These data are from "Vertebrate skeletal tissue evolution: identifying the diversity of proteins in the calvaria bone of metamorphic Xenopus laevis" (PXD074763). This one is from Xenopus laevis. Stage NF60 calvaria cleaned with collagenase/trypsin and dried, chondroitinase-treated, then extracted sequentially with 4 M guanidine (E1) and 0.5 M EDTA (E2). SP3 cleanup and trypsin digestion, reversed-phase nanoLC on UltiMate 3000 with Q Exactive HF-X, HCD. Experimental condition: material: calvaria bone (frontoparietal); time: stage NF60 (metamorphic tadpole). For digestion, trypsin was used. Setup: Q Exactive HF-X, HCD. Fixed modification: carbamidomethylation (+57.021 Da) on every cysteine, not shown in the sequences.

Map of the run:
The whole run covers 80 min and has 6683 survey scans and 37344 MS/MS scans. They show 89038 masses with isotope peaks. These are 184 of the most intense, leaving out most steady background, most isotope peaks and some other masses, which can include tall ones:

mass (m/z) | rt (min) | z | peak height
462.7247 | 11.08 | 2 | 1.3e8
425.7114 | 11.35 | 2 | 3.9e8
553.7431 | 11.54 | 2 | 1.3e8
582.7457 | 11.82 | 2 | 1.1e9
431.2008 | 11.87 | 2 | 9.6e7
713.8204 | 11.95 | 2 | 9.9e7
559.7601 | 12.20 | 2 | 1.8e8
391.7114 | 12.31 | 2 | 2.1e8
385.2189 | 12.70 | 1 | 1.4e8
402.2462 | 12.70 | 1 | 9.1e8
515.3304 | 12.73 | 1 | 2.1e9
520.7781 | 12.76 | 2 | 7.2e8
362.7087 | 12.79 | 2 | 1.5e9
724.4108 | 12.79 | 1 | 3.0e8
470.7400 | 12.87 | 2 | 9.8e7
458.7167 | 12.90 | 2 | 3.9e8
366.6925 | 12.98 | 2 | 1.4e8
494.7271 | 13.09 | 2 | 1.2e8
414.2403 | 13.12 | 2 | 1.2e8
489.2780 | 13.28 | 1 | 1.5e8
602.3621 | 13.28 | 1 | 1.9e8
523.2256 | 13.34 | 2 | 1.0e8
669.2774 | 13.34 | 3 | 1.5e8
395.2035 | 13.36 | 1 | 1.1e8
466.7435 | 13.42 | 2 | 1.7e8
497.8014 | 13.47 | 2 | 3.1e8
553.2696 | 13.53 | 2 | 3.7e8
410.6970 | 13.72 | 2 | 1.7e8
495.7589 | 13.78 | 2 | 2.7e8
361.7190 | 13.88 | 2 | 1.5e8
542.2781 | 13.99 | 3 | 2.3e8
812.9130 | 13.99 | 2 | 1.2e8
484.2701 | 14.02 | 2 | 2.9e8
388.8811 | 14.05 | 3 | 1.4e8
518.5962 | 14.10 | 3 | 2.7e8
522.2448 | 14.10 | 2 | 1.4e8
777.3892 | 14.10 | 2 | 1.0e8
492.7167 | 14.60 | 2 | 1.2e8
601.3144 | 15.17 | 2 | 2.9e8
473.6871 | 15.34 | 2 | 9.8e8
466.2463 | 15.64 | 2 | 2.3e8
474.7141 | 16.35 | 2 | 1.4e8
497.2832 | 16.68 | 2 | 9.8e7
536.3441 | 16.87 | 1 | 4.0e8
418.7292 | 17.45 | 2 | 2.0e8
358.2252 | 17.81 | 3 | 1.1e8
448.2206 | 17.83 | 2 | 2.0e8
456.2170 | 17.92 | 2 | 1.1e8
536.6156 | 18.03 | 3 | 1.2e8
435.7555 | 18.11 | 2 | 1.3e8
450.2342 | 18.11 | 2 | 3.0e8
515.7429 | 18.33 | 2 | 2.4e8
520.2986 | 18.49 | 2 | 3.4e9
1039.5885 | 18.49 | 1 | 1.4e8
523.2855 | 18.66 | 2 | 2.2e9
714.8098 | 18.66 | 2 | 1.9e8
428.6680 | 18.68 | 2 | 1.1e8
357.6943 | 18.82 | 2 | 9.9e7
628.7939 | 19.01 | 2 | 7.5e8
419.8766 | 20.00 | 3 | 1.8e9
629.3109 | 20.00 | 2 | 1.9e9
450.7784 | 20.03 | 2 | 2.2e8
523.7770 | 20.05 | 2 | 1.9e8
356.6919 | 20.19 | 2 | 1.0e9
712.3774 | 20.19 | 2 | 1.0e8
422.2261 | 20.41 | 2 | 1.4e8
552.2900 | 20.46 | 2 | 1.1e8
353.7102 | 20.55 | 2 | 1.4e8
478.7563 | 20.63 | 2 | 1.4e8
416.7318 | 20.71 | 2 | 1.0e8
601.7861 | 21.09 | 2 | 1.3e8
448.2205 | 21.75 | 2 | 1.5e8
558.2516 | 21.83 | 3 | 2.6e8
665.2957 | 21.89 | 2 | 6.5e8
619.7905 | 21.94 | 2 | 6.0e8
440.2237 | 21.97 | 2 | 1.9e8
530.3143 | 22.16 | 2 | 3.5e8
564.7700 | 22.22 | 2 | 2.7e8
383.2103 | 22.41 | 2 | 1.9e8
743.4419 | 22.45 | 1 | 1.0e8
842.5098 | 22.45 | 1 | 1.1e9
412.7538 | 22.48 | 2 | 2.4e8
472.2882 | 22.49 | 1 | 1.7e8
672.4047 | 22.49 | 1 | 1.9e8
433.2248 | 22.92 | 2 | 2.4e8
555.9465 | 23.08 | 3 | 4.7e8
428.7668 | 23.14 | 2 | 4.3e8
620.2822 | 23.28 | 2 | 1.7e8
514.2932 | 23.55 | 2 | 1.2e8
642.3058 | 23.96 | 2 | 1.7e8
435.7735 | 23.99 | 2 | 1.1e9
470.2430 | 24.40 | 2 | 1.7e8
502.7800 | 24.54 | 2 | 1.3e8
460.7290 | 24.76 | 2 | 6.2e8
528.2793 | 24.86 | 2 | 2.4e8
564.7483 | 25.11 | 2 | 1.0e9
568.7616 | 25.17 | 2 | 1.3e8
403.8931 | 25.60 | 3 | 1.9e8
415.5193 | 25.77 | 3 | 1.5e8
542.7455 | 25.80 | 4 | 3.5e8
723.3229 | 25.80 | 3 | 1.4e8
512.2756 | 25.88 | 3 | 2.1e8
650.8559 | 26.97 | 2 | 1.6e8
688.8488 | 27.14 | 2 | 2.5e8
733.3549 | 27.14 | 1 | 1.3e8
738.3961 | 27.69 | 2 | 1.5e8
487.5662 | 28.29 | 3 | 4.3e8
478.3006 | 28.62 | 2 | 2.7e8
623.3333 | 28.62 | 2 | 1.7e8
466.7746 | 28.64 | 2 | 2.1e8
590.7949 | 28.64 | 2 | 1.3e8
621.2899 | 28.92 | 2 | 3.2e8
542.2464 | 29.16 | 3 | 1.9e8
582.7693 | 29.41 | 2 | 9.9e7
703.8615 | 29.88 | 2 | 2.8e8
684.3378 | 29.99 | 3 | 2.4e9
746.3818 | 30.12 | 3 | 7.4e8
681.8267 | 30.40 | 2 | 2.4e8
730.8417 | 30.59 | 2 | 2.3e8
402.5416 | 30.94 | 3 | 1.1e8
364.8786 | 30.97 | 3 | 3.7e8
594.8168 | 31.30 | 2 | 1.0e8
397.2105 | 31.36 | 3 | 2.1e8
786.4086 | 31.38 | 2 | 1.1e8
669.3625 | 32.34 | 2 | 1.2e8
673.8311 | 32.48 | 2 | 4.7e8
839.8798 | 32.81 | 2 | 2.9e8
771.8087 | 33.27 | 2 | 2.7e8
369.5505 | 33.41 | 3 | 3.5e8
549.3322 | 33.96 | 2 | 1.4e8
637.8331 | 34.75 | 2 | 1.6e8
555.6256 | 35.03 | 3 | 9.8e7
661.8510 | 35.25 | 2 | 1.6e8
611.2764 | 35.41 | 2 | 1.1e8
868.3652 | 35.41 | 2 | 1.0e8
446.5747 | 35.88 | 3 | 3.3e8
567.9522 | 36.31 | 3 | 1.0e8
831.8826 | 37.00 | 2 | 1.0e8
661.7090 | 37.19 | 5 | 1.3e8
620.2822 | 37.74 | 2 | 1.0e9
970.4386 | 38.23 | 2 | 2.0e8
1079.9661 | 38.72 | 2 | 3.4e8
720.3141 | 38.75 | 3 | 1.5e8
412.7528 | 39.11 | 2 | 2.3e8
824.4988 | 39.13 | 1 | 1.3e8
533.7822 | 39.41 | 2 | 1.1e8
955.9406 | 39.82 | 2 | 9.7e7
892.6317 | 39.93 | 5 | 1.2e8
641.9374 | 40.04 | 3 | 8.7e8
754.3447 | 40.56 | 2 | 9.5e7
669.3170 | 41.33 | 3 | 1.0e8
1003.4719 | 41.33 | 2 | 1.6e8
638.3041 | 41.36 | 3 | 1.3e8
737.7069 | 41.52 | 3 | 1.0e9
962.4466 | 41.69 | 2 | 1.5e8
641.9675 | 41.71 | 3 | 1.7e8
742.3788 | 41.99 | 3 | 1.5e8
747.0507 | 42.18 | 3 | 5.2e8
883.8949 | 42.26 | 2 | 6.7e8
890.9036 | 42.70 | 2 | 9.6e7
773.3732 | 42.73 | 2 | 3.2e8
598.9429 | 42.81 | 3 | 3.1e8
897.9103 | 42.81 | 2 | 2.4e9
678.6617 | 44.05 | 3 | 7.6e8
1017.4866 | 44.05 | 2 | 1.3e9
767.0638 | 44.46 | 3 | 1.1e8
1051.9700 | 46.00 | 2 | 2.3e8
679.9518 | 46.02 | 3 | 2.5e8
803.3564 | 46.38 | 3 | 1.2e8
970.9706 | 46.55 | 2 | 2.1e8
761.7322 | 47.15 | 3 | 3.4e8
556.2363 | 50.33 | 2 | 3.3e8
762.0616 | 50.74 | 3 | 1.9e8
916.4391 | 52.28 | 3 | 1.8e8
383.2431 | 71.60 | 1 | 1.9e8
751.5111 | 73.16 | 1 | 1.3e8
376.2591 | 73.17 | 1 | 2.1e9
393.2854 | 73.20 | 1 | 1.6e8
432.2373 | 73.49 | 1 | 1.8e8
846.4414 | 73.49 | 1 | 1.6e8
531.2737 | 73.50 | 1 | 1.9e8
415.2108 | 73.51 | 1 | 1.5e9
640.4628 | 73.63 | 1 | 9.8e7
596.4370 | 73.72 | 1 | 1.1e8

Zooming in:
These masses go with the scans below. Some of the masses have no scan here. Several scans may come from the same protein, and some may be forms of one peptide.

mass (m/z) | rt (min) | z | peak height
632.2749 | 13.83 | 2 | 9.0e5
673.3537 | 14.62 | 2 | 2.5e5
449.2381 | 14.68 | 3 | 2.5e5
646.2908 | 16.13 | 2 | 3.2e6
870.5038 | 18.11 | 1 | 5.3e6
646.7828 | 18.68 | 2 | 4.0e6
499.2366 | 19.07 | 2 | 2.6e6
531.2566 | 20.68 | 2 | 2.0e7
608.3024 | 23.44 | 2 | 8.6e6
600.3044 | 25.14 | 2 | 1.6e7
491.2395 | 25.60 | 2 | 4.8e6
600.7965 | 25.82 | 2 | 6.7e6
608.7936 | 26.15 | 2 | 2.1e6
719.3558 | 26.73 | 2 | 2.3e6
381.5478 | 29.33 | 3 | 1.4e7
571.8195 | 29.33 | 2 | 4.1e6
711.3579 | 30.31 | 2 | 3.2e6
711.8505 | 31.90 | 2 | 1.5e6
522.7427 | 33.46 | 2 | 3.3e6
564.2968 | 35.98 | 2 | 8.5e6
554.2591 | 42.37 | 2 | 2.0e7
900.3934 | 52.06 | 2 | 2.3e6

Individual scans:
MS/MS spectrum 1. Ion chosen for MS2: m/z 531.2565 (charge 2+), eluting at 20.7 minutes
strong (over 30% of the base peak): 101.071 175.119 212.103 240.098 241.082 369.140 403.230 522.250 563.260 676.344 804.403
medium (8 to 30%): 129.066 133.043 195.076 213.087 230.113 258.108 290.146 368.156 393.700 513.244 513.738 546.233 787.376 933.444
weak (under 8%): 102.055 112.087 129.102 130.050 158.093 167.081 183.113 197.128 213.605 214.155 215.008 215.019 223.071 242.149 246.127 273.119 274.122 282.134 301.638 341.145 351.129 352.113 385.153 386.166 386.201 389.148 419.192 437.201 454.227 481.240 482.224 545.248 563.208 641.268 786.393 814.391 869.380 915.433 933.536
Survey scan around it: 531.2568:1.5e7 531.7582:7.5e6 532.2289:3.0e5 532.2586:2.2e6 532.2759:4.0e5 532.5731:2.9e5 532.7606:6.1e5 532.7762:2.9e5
Annotated peaks: y1 175.119, y2 290.146, y3 403.230, y4 563.260, y4++ 282.134, y5 676.344, y6 804.403, y7 933.444, b2 258.108, b3 386.166, y1-NH3 158.093, y2-NH3 273.119, y3-NH3 386.201, y4-H2O 545.248, y4-NH3 546.233, y6-H2O 786.393, y6-NH3 787.376, y6-H2O++ 393.700, y7-H2O 915.433, b2-H2O 240.098, b2-NH3 241.082, b3-H2O 368.156, b3-NH3 369.140, b4-H2O 481.240, b4-NH3 482.224, b5-H2O 641.268, b7-H2O 869.380, a1 101.071, a2 230.113, p-H2O++ 522.250, QL-CO internal 214.155, QL internal 242.149, LC-CO internal 246.127, LC internal 274.122, CLD internal 389.148, E immonium 102.055, R-NH3 immonium 112.087, C(cam) immonium 133.043
Candidate: QEQLCLDR
Posterior probability: 99%
Not ruled out: none

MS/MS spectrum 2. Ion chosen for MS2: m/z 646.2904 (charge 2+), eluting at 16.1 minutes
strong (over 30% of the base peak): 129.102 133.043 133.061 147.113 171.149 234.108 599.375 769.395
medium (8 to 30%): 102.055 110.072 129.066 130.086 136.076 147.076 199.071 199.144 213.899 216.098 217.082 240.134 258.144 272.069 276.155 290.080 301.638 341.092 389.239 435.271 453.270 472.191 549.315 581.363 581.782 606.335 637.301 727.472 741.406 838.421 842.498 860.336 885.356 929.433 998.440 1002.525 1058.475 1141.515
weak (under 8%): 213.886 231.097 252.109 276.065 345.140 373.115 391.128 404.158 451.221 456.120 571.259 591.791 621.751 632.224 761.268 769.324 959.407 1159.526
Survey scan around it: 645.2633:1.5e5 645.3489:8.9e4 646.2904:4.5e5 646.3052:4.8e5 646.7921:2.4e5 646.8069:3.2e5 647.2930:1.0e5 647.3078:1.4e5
Annotated peaks: y1 133.061, y2 234.108, b2 199.144, b4 435.271, b5 549.315, b6 606.335, b7 769.395, b8 929.433, b9 1058.475, b10 1159.526, y2-H2O 216.098, y2-NH3 217.082, y3-H2O 345.140, b10-H2O 1141.515, b10-H2O++ 571.259, a2 171.149, a7 741.406, CET-H2O internal 373.115, CET internal 391.128, HNGY internal 472.191, E immonium 102.055, H immonium 110.072, C(cam) immonium 133.043, Y immonium 136.076
Candidate: VVVHNGYCETN
Posterior probability: 99%
Not ruled out: none

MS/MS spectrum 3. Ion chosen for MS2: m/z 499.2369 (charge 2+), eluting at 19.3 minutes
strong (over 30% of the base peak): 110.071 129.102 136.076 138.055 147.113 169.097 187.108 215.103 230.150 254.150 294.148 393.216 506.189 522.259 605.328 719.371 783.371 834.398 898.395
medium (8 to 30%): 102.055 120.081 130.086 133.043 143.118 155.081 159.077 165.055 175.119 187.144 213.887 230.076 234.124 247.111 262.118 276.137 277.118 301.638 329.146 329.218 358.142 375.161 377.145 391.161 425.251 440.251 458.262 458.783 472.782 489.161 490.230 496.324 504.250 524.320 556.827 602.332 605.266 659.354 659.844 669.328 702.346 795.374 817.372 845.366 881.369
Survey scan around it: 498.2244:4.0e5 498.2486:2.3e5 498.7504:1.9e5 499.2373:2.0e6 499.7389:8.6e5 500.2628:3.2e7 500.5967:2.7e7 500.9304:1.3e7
Annotated peaks: y1 147.113, y2 294.148, y3 393.216, y4 522.259, y5 669.328, y6 783.371, y7 898.395, b2 215.103, b3 329.146, y1-H2O 129.102, y1-NH3 130.086, y2-CH4SO 230.150, y2-H2O 276.137, y2-NH3 277.118, y3-CH4SO 329.218, y4-CH4SO 458.262, y4-H2O 504.250, y5-CH4SO 605.328, y6-CH4SO 719.371, y7-CH4SO 834.398, y7-NH3 881.369, a2 187.108, p-H2O++ 490.230, DNF internal 377.145, NFE internal 391.161, DNFE internal 506.189, E immonium 102.055, F immonium 120.081
Candidate: VDNFEVM(ox)K
Posterior probability: 99%
Not ruled out: none

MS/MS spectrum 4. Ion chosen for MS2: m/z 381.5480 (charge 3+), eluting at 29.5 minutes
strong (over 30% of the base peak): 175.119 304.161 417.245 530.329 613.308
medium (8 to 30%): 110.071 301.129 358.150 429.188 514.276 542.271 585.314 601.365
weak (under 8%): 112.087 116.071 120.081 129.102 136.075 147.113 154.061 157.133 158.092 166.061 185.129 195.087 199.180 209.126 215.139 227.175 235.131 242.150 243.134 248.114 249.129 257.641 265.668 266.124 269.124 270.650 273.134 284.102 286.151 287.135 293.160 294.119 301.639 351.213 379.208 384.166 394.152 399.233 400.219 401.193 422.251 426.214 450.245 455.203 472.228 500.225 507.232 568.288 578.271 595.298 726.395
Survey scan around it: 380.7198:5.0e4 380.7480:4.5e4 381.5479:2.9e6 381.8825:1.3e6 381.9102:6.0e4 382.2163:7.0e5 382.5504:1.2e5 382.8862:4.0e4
Annotated peaks: y1 175.119, y2 304.161, y3 417.245, y3++ 209.126, y4 530.329, y4++ 265.668, y5 601.365, b2 301.129, b3 358.150, b4 429.188, b5 542.271, b6 613.308, b7 726.395, y1-NH3 158.092, y2-H2O 286.151, y2-NH3 287.135, y3-H2O 399.233, y3-NH3 400.219, b6-H2O 595.298, a2 273.134, a4 401.193, a5 514.276, a6 585.314, AL-CO internal 157.133, AL internal 185.129, HG internal 195.087, IL-CO internal 199.180, LE-CO internal 215.139, IL internal 227.175, GAL internal 242.150, LE internal 243.134, HGA internal 266.124, HGAL internal 379.208, H immonium 110.071, R-NH3 immonium 112.087, Y immonium 136.075
Candidate: YHGALAILER
Posterior probability: 99%
Not ruled out: none

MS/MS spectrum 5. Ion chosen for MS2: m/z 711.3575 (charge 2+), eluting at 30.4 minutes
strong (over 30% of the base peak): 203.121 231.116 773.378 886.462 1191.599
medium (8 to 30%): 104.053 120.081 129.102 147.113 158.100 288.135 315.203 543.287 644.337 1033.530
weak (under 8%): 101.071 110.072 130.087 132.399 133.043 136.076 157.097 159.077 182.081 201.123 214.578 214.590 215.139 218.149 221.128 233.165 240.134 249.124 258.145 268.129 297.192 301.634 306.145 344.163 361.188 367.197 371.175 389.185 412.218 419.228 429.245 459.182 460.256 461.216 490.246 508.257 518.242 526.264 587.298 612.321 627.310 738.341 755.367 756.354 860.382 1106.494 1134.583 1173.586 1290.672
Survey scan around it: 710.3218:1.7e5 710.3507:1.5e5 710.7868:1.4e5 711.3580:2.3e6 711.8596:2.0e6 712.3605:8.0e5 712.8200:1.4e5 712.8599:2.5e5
Annotated peaks: y1 147.113, y2 218.149, y3 315.203, y4 429.245, y5 543.287, y6 644.337, y7 773.378, y8 886.462, y9 1033.530, y10 1134.583, y11 1191.599, y12 1290.672, b2 231.116, b3 288.135, b4 389.185, y1-H2O 129.102, y1-NH3 130.087, y2-NH3 201.123, y3-H2O 297.192, y4-NH3 412.218, y5-NH3 526.264, y6-NH3 627.310, y7-H2O 755.367, y7-NH3 756.354, y11-H2O 1173.586, y11-H2O++ 587.298, b4-H2O 371.175, b5-H2O 518.242, a2 203.121, a4 361.188, VG internal 157.097, GT internal 159.077, TF-CO internal 221.128, VGT-H2O internal 240.134, TF internal 249.124, VGT internal 258.145, GTF internal 306.145, GTFI internal 419.228, ETNN internal 459.182, M immonium 104.053, F immonium 120.081
Candidate: MVGTFIETNNPAK
Posterior probability: 99%
Not ruled out: none

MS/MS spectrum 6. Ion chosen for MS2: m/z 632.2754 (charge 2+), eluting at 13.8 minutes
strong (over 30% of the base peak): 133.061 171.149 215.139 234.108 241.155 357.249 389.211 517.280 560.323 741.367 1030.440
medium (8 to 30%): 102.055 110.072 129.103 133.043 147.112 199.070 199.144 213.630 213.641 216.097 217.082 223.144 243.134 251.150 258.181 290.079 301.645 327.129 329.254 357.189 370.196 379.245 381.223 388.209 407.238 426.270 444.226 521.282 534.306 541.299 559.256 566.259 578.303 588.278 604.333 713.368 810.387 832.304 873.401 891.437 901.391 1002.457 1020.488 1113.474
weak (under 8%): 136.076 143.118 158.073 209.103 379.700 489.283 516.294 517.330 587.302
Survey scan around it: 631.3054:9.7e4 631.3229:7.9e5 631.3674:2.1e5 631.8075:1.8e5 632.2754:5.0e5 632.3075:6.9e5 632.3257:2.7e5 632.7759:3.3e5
Annotated peaks: y1 133.061, y2 234.108, b2 199.144, b4 407.238, b5 521.282, b6 578.303, b7 741.367, b8 901.391, b9 1030.440, y2-H2O 216.097, y2-NH3 217.082, b10-H2O 1113.474, a2 171.149, a4 379.245, a7 713.368, a8 873.401, E immonium 102.055, H immonium 110.072, C(cam) immonium 133.043, Y immonium 136.076
Candidate: VVAHNGYCETN
Posterior probability: 99%
Not ruled out: none

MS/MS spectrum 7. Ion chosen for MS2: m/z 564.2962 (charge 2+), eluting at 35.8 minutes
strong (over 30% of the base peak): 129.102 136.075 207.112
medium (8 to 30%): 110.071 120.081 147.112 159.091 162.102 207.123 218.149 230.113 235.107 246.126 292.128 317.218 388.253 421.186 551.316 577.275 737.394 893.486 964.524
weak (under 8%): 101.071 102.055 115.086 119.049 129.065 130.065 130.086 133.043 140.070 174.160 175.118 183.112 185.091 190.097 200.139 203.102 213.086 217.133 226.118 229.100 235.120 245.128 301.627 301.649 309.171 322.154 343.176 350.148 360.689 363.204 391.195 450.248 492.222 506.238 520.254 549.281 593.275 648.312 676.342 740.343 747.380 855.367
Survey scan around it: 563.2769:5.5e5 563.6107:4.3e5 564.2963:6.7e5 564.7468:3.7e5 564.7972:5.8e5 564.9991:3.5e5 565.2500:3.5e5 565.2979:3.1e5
Annotated peaks: y1 147.112, y2 218.149, y3 317.218, y4 388.253, y5 551.316, y6 737.394, y8 893.486, y9 964.524, b2 235.107, b3 292.128, b4 391.195, b5 577.275, b6 740.343, y1-H2O 129.102, y1-NH3 130.086, y2-H2O 200.139, y6-NH3++ 360.689, a2 207.112, a4 363.204, a5 549.281, AG-CO internal 101.071, AG internal 129.065, WY-CO internal 322.154, GVW internal 343.176, WY internal 350.148, WYA internal 421.186, GVWY internal 506.238, VWYA internal 520.254, Y immonium 136.075, W immonium 159.091
Candidate: YAGVWYAVAK
Posterior probability: 99%
Not ruled out: none

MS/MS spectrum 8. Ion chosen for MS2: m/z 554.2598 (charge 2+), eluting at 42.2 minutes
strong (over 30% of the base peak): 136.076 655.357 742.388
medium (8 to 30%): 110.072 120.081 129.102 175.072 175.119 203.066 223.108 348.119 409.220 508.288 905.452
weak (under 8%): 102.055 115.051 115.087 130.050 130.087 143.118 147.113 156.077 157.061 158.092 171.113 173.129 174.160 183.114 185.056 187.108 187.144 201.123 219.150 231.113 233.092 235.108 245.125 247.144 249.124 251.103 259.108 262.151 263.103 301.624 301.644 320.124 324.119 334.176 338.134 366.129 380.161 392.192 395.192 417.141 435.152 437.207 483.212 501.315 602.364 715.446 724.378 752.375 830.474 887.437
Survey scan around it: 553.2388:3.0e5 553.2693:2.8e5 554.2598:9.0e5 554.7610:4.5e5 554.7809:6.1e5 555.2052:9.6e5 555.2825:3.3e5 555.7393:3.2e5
Annotated peaks: y1 175.119, y2 262.151, y3 409.220, y4 508.288, y5 655.357, y6 742.388, y7 905.452, b2 203.066, b3 366.129, y1-NH3 158.092, y2-NH3 245.125, y3-NH3 392.192, y6-H2O 724.378, y7-H2O 887.437, b2-H2O 185.056, b3-H2O 348.119, b4-H2O 435.152, a2 175.072, a3 338.134, FV-CO internal 219.150, SY-CO internal 223.108, SY-H2O internal 233.092, SF internal 235.108, FV internal 247.144, SY internal 251.103, SFV internal 334.176, F immonium 120.081, Y immonium 136.076
Candidate: DSYSFVFSR
Posterior probability: 99%
Not ruled out: none

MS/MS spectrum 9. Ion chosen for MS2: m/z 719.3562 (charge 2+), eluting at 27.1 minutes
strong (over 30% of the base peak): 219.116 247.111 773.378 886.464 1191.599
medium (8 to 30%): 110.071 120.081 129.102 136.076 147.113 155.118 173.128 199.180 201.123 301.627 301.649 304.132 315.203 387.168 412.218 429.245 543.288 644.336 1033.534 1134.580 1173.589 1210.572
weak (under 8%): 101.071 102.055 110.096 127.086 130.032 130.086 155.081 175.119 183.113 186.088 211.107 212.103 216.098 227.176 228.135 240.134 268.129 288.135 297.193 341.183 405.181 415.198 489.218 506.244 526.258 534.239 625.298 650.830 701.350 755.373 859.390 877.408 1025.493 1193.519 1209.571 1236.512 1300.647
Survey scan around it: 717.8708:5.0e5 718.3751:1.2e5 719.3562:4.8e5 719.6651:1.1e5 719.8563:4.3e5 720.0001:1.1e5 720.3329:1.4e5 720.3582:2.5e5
Compared with scan 5, the neutral mass is about 16.00 Da heavier. Recurring here: that scan's y4, y5, y6, y7, y8, y9, y10 and y11. Moved by the same mass: scan 5's b2 to 247.111, b3 to 304.132, b4 to 405.181.
Annotated peaks: y1 147.113, y3 315.203, y4 429.245, y5 543.288, y6 644.336, y7 773.378, y8 886.464, y9 1033.534, y10 1134.580, y11 1191.599, b2 247.111, b3 304.132, b4 405.181, y1-H2O 129.102, y1-NH3 130.086, y2-NH3 201.123, y3-H2O 297.193, y4-NH3 412.218, y5-NH3 526.258, y7-H2O 755.373, y11-H2O 1173.589, b2-CH4SO 183.113, b3-CH4SO 240.134, b4-CH4SO 341.183, b4-H2O 387.168, b5-H2O 534.239, b8-H2O 877.408, a2 219.116, NP internal 212.103, TN internal 216.098, E immonium 102.055, F immonium 120.081
Candidate: M(ox)VGTFIETNNPAK
Posterior probability: 99%
Not ruled out: none

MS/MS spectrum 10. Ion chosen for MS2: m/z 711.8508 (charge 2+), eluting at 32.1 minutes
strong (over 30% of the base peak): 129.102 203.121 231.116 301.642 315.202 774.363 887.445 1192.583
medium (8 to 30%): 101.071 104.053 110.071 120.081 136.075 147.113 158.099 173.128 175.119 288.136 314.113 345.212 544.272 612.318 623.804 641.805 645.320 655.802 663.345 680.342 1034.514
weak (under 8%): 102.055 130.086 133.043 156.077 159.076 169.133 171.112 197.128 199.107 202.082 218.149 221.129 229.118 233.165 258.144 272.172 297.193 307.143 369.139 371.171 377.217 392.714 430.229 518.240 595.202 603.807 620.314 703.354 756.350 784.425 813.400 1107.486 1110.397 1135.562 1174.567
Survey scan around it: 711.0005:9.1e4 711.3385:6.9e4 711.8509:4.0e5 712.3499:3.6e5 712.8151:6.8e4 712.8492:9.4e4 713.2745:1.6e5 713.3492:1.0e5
Annotated peaks: y1 147.113, y2 218.149, y3 315.202, y4 430.229, y5 544.272, y6 645.320, y7 774.363, y8 887.445, y9 1034.514, y10 1135.562, y11 1192.583, b2 231.116, b3 288.136, y1-H2O 129.102, y1-NH3 130.086, y3-H2O 297.193, y7-H2O 756.350, y11-H2O 1174.567, b4-H2O 371.171, b5-H2O 518.240, a2 203.121, GT internal 159.076, VGT internal 258.144, E immonium 102.055, M immonium 104.053, F immonium 120.081
Candidate: MVGTFIETNDPAK
Posterior probability: 99%
Not ruled out: none

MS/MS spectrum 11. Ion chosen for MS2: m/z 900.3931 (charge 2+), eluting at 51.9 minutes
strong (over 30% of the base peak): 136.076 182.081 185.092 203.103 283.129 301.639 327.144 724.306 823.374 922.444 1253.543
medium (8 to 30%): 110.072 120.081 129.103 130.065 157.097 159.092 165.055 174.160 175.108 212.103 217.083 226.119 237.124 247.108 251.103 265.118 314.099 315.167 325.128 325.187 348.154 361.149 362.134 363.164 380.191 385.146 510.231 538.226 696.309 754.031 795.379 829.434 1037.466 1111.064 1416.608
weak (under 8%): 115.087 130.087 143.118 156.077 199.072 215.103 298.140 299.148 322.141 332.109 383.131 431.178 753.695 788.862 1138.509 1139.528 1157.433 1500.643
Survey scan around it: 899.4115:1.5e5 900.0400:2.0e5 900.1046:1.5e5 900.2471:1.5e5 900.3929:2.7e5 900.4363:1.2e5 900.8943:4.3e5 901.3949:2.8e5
Annotated peaks: y1 182.081, y2 283.129, b5 538.226, b6 724.306, b7 823.374, b8 922.444, b9 1037.466, b10 1138.509, b11 1253.543, b12 1416.608, y2-H2O 265.118, b9-H2O++ 510.231, a2 143.118, a6 696.309, a7 795.379, TT-CO internal 175.108, TT-H2O internal 185.092, DT-H2O internal 199.072, TT internal 203.103, VD internal 215.103, DT internal 217.083, DTD-H2O internal 314.099, DTD internal 332.109, VDTD internal 431.178, H immonium 110.072, Y immonium 136.076, W immonium 159.092
Candidate: GLDDHWVVDTDYTTY
Posterior probability: 99%
Not ruled out: none

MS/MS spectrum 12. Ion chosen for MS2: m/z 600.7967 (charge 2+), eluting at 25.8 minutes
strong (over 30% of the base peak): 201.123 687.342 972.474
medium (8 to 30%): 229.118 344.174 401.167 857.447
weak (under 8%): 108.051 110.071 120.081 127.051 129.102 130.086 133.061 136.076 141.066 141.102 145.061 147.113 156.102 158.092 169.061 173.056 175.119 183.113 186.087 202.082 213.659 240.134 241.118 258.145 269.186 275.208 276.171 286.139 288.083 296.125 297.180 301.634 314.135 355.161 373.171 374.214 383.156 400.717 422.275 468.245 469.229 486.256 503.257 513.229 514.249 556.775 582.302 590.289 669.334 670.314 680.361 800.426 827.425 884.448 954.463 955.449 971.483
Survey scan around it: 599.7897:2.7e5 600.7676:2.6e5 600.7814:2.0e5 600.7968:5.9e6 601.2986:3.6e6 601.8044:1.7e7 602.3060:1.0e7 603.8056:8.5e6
Annotated peaks: y1 175.119, y3 374.214, y4 503.257, y5 590.289, y6 687.342, y6++ 344.174, y7 800.426, y7++ 400.717, y8 857.447, y9 972.474, b2 229.118, b4 401.167, b5 514.249, y1-NH3 158.092, y6-H2O 669.334, y6-NH3 670.314, y9-H2O 954.463, y9-NH3 955.449, b4-H2O 383.156, a2 201.123, a4 373.171, a5 486.256, N(deam)G-CO internal 145.061, N(deam)G internal 173.056, IN(deam)G internal 286.139, PSE-H2O internal 296.125, PSE internal 314.135, PSEAQ internal 513.229
Candidate: DIN(deam)GLPSEAQR
Posterior probability: 99%
Not ruled out: none

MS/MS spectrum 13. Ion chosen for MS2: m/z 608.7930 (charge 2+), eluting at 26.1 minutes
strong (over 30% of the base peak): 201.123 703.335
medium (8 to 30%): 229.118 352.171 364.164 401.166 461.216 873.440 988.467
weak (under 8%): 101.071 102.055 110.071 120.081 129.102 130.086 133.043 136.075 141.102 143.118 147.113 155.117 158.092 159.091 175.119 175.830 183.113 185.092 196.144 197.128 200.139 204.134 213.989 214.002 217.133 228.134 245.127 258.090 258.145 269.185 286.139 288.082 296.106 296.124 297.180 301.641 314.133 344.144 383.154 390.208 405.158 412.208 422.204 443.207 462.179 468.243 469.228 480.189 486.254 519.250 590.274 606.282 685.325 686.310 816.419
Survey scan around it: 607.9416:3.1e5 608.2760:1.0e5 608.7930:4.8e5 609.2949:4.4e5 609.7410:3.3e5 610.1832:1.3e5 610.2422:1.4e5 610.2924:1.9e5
Annotated peaks: y1 175.119, y3 390.208, y4 519.250, y5 606.282, y6 703.335, y6++ 352.171, y7 816.419, y8 873.440, y9 988.467, b2 229.118, b3 344.144, b4 401.166, y1-NH3 158.092, y6-H2O 685.325, y6-NH3 686.310, b4-H2O 383.154, a2 201.123, PS internal 185.092, IN(deam)G internal 286.139, PSE-H2O internal 296.124, PSE internal 314.133, Q immonium 101.071, E immonium 102.055
Candidate: DIN(deam)GLPSESQR
Posterior probability: 99%
Not ruled out: none

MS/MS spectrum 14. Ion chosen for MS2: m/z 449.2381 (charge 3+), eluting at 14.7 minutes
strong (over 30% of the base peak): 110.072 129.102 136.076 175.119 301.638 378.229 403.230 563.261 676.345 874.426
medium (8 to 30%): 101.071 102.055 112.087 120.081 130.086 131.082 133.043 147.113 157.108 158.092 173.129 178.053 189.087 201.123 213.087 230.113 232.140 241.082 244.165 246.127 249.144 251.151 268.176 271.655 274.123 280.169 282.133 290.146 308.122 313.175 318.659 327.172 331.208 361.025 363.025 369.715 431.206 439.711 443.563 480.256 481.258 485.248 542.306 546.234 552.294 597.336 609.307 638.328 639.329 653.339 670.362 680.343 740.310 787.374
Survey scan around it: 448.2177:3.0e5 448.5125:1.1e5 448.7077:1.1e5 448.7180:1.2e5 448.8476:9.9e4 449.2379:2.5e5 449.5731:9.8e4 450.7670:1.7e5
Against scan 1, the neutral mass is about 284.19 Da heavier. Recurring here: scan 1's y1, y2, y3, y4, y4++ and y5. Moved by the same mass: scan 1's b2 to 542.306 (b4 here), b3 to 670.362 (b5 here).
Annotated peaks: y1 175.119, y2 290.146, y3 403.230, y4 563.261, y4++ 282.133, y5 676.345, y9++ 609.307, b4 542.306, b4++ 271.655, b5 670.362, y1-H2O 157.108, y1-NH3 158.092, y4-NH3 546.234, y6-NH3 787.374, b2-NH3 268.176, b5-NH3 653.339, b5-NH3++ 327.172, p-NH3+++ 443.563, Q immonium 101.071, E immonium 102.055, R-NH3 immonium 112.087, C(cam) immonium 133.043
Candidate: KRQEQLCLDR
Posterior probability: 99%
Not ruled out: none

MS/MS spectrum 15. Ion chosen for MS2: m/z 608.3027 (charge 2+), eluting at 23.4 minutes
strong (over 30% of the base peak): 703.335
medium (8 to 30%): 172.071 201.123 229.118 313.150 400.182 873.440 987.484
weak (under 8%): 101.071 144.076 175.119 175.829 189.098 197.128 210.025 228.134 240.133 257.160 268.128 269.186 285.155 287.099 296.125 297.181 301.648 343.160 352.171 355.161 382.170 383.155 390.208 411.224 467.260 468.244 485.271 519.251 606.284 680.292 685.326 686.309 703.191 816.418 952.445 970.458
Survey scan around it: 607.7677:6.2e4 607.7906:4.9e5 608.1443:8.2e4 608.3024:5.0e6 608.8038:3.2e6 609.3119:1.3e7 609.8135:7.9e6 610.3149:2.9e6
Against scan 13, this peptide measures about 0.98 Da lighter. The peaks in common include scan 13's y1, y3, y4, y5, y6, y6++, y7 and y8. Moved by the same mass: scan 13's b3 to 343.160, b4 to 400.182, y9 to 987.484.
Annotated peaks: y1 175.119, y3 390.208, y4 519.251, y5 606.284, y6 703.335, y6++ 352.171, y7 816.418, y8 873.440, y9 987.484, b2 229.118, b3 343.160, b4 400.182, y6-H2O 685.326, y6-NH3 686.309, y9-NH3 970.458, b4-H2O 382.170, b4-NH3 383.155, a2 201.123, NG-CO internal 144.076, NG internal 172.071, IN internal 228.134, ING internal 285.155, Q immonium 101.071
Candidate: DINGLPSESQR
Posterior probability: 99%
Not ruled out: none

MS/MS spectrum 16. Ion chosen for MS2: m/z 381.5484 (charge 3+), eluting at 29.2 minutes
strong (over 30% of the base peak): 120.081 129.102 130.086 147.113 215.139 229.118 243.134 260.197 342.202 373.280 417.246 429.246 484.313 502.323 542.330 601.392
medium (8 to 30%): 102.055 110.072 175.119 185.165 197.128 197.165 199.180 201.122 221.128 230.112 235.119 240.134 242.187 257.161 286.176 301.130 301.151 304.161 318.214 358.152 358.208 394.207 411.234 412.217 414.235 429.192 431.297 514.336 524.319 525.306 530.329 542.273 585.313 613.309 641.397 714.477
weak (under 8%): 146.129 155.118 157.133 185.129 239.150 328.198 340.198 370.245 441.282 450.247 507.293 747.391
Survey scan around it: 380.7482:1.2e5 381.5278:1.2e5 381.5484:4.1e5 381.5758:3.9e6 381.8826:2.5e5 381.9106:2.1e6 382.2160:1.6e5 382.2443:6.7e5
Same precursor as scan 4 and at about the same time. Shared peaks include scan 4's b3, b4, b5, b6, y1, y2, y3 and y4.
Annotated peaks: y1 175.119, y2 304.161, y3 417.246, y4 530.329, b2 301.130, b3 358.152, b4 429.192, b5 542.273, b6 613.309, b8-H2O++ 411.234, a6 585.313, E immonium 102.055, H immonium 110.072
Candidate: YHGALAILER
Posterior probability: 99%
Not ruled out: none

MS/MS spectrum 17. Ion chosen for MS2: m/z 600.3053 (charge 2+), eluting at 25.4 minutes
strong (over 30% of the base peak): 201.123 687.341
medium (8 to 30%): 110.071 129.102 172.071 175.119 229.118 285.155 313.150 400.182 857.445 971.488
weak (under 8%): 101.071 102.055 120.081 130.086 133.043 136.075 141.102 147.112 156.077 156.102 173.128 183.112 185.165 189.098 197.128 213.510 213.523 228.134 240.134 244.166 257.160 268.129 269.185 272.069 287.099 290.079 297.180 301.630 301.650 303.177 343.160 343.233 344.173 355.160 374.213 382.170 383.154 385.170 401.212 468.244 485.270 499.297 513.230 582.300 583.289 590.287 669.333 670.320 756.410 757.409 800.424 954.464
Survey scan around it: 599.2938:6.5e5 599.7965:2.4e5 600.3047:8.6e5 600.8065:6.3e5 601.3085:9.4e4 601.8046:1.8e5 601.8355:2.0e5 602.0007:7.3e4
Compared with scan 12, the neutral mass is about 0.98 Da lighter. Shared peaks include scan 12's b2, y1, y3, y5, y6, y6++, y7 and y8. Shifted by that mass: that scan's b4 to 400.182, y9 to 971.488.
Annotated peaks: y1 175.119, y2 303.177, y3 374.213, y5 590.287, y6 687.341, y6++ 344.173, y7 800.424, y8 857.445, y9 971.488, b2 229.118, b3 343.160, b4 400.182, y6-H2O 669.333, y6-NH3 670.320, y9-NH3 954.464, b4-H2O 382.170, b4-NH3 383.154, a2 201.123, NG internal 172.071, IN internal 228.134, ING internal 285.155, PSEA internal 385.170, PSEAQ internal 513.230, Q immonium 101.071, E immonium 102.055
Candidate: DINGLPSEAQR
Posterior probability: 99%
Not ruled out: none

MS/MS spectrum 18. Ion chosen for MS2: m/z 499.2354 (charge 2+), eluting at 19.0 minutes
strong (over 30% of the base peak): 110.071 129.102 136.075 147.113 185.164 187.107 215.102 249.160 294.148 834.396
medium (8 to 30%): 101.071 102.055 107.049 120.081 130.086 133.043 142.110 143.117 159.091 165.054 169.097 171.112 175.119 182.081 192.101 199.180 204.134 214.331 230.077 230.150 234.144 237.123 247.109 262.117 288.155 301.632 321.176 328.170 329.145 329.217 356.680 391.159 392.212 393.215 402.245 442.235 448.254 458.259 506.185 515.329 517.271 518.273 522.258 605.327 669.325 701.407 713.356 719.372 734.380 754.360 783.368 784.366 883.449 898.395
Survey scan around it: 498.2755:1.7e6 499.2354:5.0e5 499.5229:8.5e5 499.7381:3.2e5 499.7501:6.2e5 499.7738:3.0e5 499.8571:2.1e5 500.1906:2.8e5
The same precursor as scan 3 and at about the same time. The peaks in common include scan 3's b3, y1, y2, y3, y4, y5, y6 and y7.
Annotated peaks: y1 147.113, y2 294.148, y3 393.215, y4 522.258, y5 669.325, y6 783.368, y7 898.395, b2 215.102, b3 329.145, y1-H2O 129.102, y1-NH3 130.086, y2-CH4SO 230.150, y3-CH4SO 329.217, y4-CH4SO 458.259, y5-CH4SO 605.327, y6-CH4SO 719.372, y7-CH4SO 834.396, a2 187.107, NFE internal 391.159, DNFE internal 506.185, E immonium 102.055, F immonium 120.081
Candidate: VDNFEVM(ox)K
Posterior probability: 99%
Not ruled out: none

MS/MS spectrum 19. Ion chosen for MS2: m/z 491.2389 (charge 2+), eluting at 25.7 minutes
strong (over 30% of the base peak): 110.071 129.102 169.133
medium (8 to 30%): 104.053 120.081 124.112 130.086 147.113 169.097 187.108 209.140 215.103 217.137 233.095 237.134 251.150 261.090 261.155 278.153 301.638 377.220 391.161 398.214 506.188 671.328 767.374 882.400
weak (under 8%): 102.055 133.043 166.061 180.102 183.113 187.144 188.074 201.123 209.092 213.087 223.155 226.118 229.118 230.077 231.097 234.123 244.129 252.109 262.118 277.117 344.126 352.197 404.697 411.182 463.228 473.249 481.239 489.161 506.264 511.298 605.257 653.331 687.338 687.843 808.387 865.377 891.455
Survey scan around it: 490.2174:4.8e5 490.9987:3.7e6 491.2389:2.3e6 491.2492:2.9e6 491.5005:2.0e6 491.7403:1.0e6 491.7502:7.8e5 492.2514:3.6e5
Relative to scan 18, this peptide measures about 15.99 Da lighter. The peaks in common include that scan's b2 and y1. Moved by the same mass: that scan's y2 to 278.153, y3 to 377.220, y4 to 506.264, y5 to 653.331, y6 to 767.374.
Annotated peaks: y1 147.113, y2 278.153, y3 377.220, y4 506.264, y5 653.331, y6 767.374, y7 882.400, b2 215.103, b5 605.257, y1-H2O 129.102, y1-NH3 130.086, y7-NH3 865.377, a2 187.108, NFE internal 391.161, DNFE internal 506.188, E immonium 102.055, M immonium 104.053, F immonium 120.081
Candidate: VDNFEVMK
Posterior probability: 99%
Not ruled out: none

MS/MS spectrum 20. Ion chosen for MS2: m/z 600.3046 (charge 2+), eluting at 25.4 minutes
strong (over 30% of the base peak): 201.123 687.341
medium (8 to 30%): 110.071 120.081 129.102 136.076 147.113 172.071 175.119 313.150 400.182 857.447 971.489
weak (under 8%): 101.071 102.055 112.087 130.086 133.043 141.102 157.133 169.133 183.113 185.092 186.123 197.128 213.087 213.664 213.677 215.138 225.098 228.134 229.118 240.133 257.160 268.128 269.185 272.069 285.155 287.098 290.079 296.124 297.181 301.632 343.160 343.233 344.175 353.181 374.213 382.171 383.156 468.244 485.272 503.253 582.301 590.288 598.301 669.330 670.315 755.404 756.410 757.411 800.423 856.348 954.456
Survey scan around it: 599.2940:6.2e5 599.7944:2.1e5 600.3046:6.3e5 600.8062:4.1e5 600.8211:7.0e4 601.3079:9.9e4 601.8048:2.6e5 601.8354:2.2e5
Same precursor as scan 17 and at about the same time. Shared peaks include scan 17's y1, y3, y5, y6, y6++, y7, y8 and y9.
Annotated peaks: y1 175.119, y3 374.213, y4 503.253, y5 590.288, y6 687.341, y6++ 344.175, y7 800.423, y8 857.447, y9 971.489, b2 229.118, b3 343.160, b4 400.182, y6-H2O 669.330, y6-NH3 670.315, y9-NH3 954.456, b4-H2O 382.171, b4-NH3 383.156, a2 201.123, NG internal 172.071, PS internal 185.092, IN internal 228.134, ING internal 285.155, Q immonium 101.071, E immonium 102.055, R-NH3 immonium 112.087
Candidate: DINGLPSEAQR
Posterior probability: 99%
Not ruled out: none

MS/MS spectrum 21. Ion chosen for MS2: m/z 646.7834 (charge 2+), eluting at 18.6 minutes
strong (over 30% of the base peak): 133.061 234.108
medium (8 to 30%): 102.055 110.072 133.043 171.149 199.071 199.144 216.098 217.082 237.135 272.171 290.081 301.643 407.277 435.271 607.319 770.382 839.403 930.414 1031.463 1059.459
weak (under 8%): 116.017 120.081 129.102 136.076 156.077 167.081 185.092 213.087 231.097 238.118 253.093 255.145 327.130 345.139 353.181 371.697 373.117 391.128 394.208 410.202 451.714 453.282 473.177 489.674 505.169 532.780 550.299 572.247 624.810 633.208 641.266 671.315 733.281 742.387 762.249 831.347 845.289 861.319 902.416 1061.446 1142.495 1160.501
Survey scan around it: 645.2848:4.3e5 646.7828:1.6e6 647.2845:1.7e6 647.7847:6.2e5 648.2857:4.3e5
Against scan 2, the neutral mass is about 0.99 Da heavier. Shared peaks include that scan's b2, b4, y1 and y2. Shifted by that mass: scan 2's b5 to 550.299, b6 to 607.319, b7 to 770.382, b8 to 930.414, b9 to 1059.459.
Annotated peaks: y1 133.061, y2 234.108, b2 199.144, b4 435.271, b5 550.299, b6 607.319, b7 770.382, b8 930.414, b9 1059.459, b10 1160.501, y2-H2O 216.098, y2-NH3 217.082, y3-H2O 345.139, y4-H2O 505.169, b10-H2O 1142.495, b10-NH3++ 572.247, a2 171.149, a4 407.277, a7 742.387, a8 902.416, a9 1031.463, ET-H2O internal 213.087, ET internal 231.097, VH internal 237.135, HN(deam) internal 253.093, CE internal 290.081, CET-H2O internal 373.117, CET internal 391.128, HN(deam)GY internal 473.177, E immonium 102.055, H immonium 110.072, C(cam) immonium 133.043, Y immonium 136.076
Candidate: VVVHN(deam)GYCETN
Posterior probability: 99%
Not ruled out: none

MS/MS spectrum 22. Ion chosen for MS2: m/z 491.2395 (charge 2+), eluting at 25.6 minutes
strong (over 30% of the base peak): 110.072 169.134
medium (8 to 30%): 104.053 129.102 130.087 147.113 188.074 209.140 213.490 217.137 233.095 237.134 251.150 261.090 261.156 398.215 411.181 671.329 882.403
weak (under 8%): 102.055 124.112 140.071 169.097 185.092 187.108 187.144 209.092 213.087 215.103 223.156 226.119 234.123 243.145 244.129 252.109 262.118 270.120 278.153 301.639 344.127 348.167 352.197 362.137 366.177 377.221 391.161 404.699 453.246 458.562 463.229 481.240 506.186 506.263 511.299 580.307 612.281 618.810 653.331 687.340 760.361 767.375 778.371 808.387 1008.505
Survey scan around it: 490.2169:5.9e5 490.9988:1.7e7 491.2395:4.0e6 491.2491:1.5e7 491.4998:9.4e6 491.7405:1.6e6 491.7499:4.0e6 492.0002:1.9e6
The same precursor as scan 19 and at about the same time. Recurring here: scan 19's b2, y1, y2, y3, y4, y5, y6 and y7.
Annotated peaks: y1 147.113, y2 278.153, y3 377.221, y4 506.263, y5 653.331, y6 767.375, y7 882.403, b2 215.103, y1-H2O 129.102, y1-NH3 130.087, a2 187.108, E immonium 102.055, M immonium 104.053
Candidate: VDNFEVMK
Posterior probability: 90%
Not ruled out: none

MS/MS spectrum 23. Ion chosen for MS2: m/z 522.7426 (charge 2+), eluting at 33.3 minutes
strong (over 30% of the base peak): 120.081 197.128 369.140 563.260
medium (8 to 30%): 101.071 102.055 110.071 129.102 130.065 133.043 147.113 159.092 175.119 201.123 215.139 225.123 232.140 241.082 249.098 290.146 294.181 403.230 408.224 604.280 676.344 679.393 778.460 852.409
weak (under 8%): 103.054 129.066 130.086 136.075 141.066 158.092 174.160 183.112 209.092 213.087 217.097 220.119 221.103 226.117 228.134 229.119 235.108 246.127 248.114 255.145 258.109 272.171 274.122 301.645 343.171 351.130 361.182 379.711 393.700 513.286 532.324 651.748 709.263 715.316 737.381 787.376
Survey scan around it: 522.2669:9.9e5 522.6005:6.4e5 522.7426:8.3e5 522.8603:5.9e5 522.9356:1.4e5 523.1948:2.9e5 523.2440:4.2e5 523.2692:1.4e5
Against scan 1, this peptide measures about 17.03 Da lighter. Recurring here: scan 1's y1, y2, y3, y4 and y5. Moved by the same mass: scan 1's b2 to 241.082, b3 to 369.140.
Annotated peaks: y1 175.119, y2 290.146, y3 403.230, y4 563.260, y5 676.344, b2 241.082, b3 369.140, y1-NH3 158.092, y6-NH3 787.376, y6-H2O++ 393.700, b3-H2O 351.130, a2 213.087, Q immonium 101.071, E immonium 102.055, C(cam) immonium 133.043
Candidate: (pyro)-QEQLCLDR
Posterior probability: 99%
Not ruled out: none

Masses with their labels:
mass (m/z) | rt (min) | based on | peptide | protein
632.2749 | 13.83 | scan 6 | VVAHNGYCETN | a variant or close relative of rbp4
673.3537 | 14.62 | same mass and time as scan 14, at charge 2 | KRQEQLCLDR | a variant or close relative of rbp4
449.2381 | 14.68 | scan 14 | KRQEQLCLDR | a variant or close relative of rbp4
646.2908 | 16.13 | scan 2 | VVVHNGYCETN | rbp4
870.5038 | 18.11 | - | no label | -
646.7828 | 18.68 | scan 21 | VVVHN(deam)GYCETN | rbp4
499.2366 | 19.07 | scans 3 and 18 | VDNFEVM(ox)K | rbp4
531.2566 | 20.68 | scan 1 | QEQLCLDR | rbp4
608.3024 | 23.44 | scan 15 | DINGLPSESQR | rbp4
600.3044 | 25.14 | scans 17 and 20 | DINGLPSEAQR | a variant or close relative of rbp4
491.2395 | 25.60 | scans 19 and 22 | VDNFEVMK | rbp4
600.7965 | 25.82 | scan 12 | DIN(deam)GLPSEAQR | a variant or close relative of rbp4
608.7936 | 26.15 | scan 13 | DIN(deam)GLPSESQR | rbp4
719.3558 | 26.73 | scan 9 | M(ox)VGTFIETNNPAK | a variant or close relative of rbp4
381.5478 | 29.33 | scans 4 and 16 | YHGALAILER | rbp4
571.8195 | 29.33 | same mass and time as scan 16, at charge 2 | YHGALAILER | rbp4
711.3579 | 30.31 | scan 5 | MVGTFIETNNPAK | a variant or close relative of rbp4
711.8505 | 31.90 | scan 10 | MVGTFIETNDPAK | rbp4
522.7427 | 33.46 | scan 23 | (pyro)-QEQLCLDR | rbp4
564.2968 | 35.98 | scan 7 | YAGVWYAVAK | rbp4
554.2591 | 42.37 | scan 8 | DSYSFVFSR | rbp4
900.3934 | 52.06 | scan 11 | GLDDHWVVDTDYTTY | rbp4

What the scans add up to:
- Scans 1, 2, 3, 4, 5, 6, 7, 8, 9, 10, 11, 12, 13, 14, 15, 16, 17, 18, 19, 20, 21, 22 and 23: 13 peptides of Retinol-binding protein 4 (rbp4, P06172) or of its close relatives.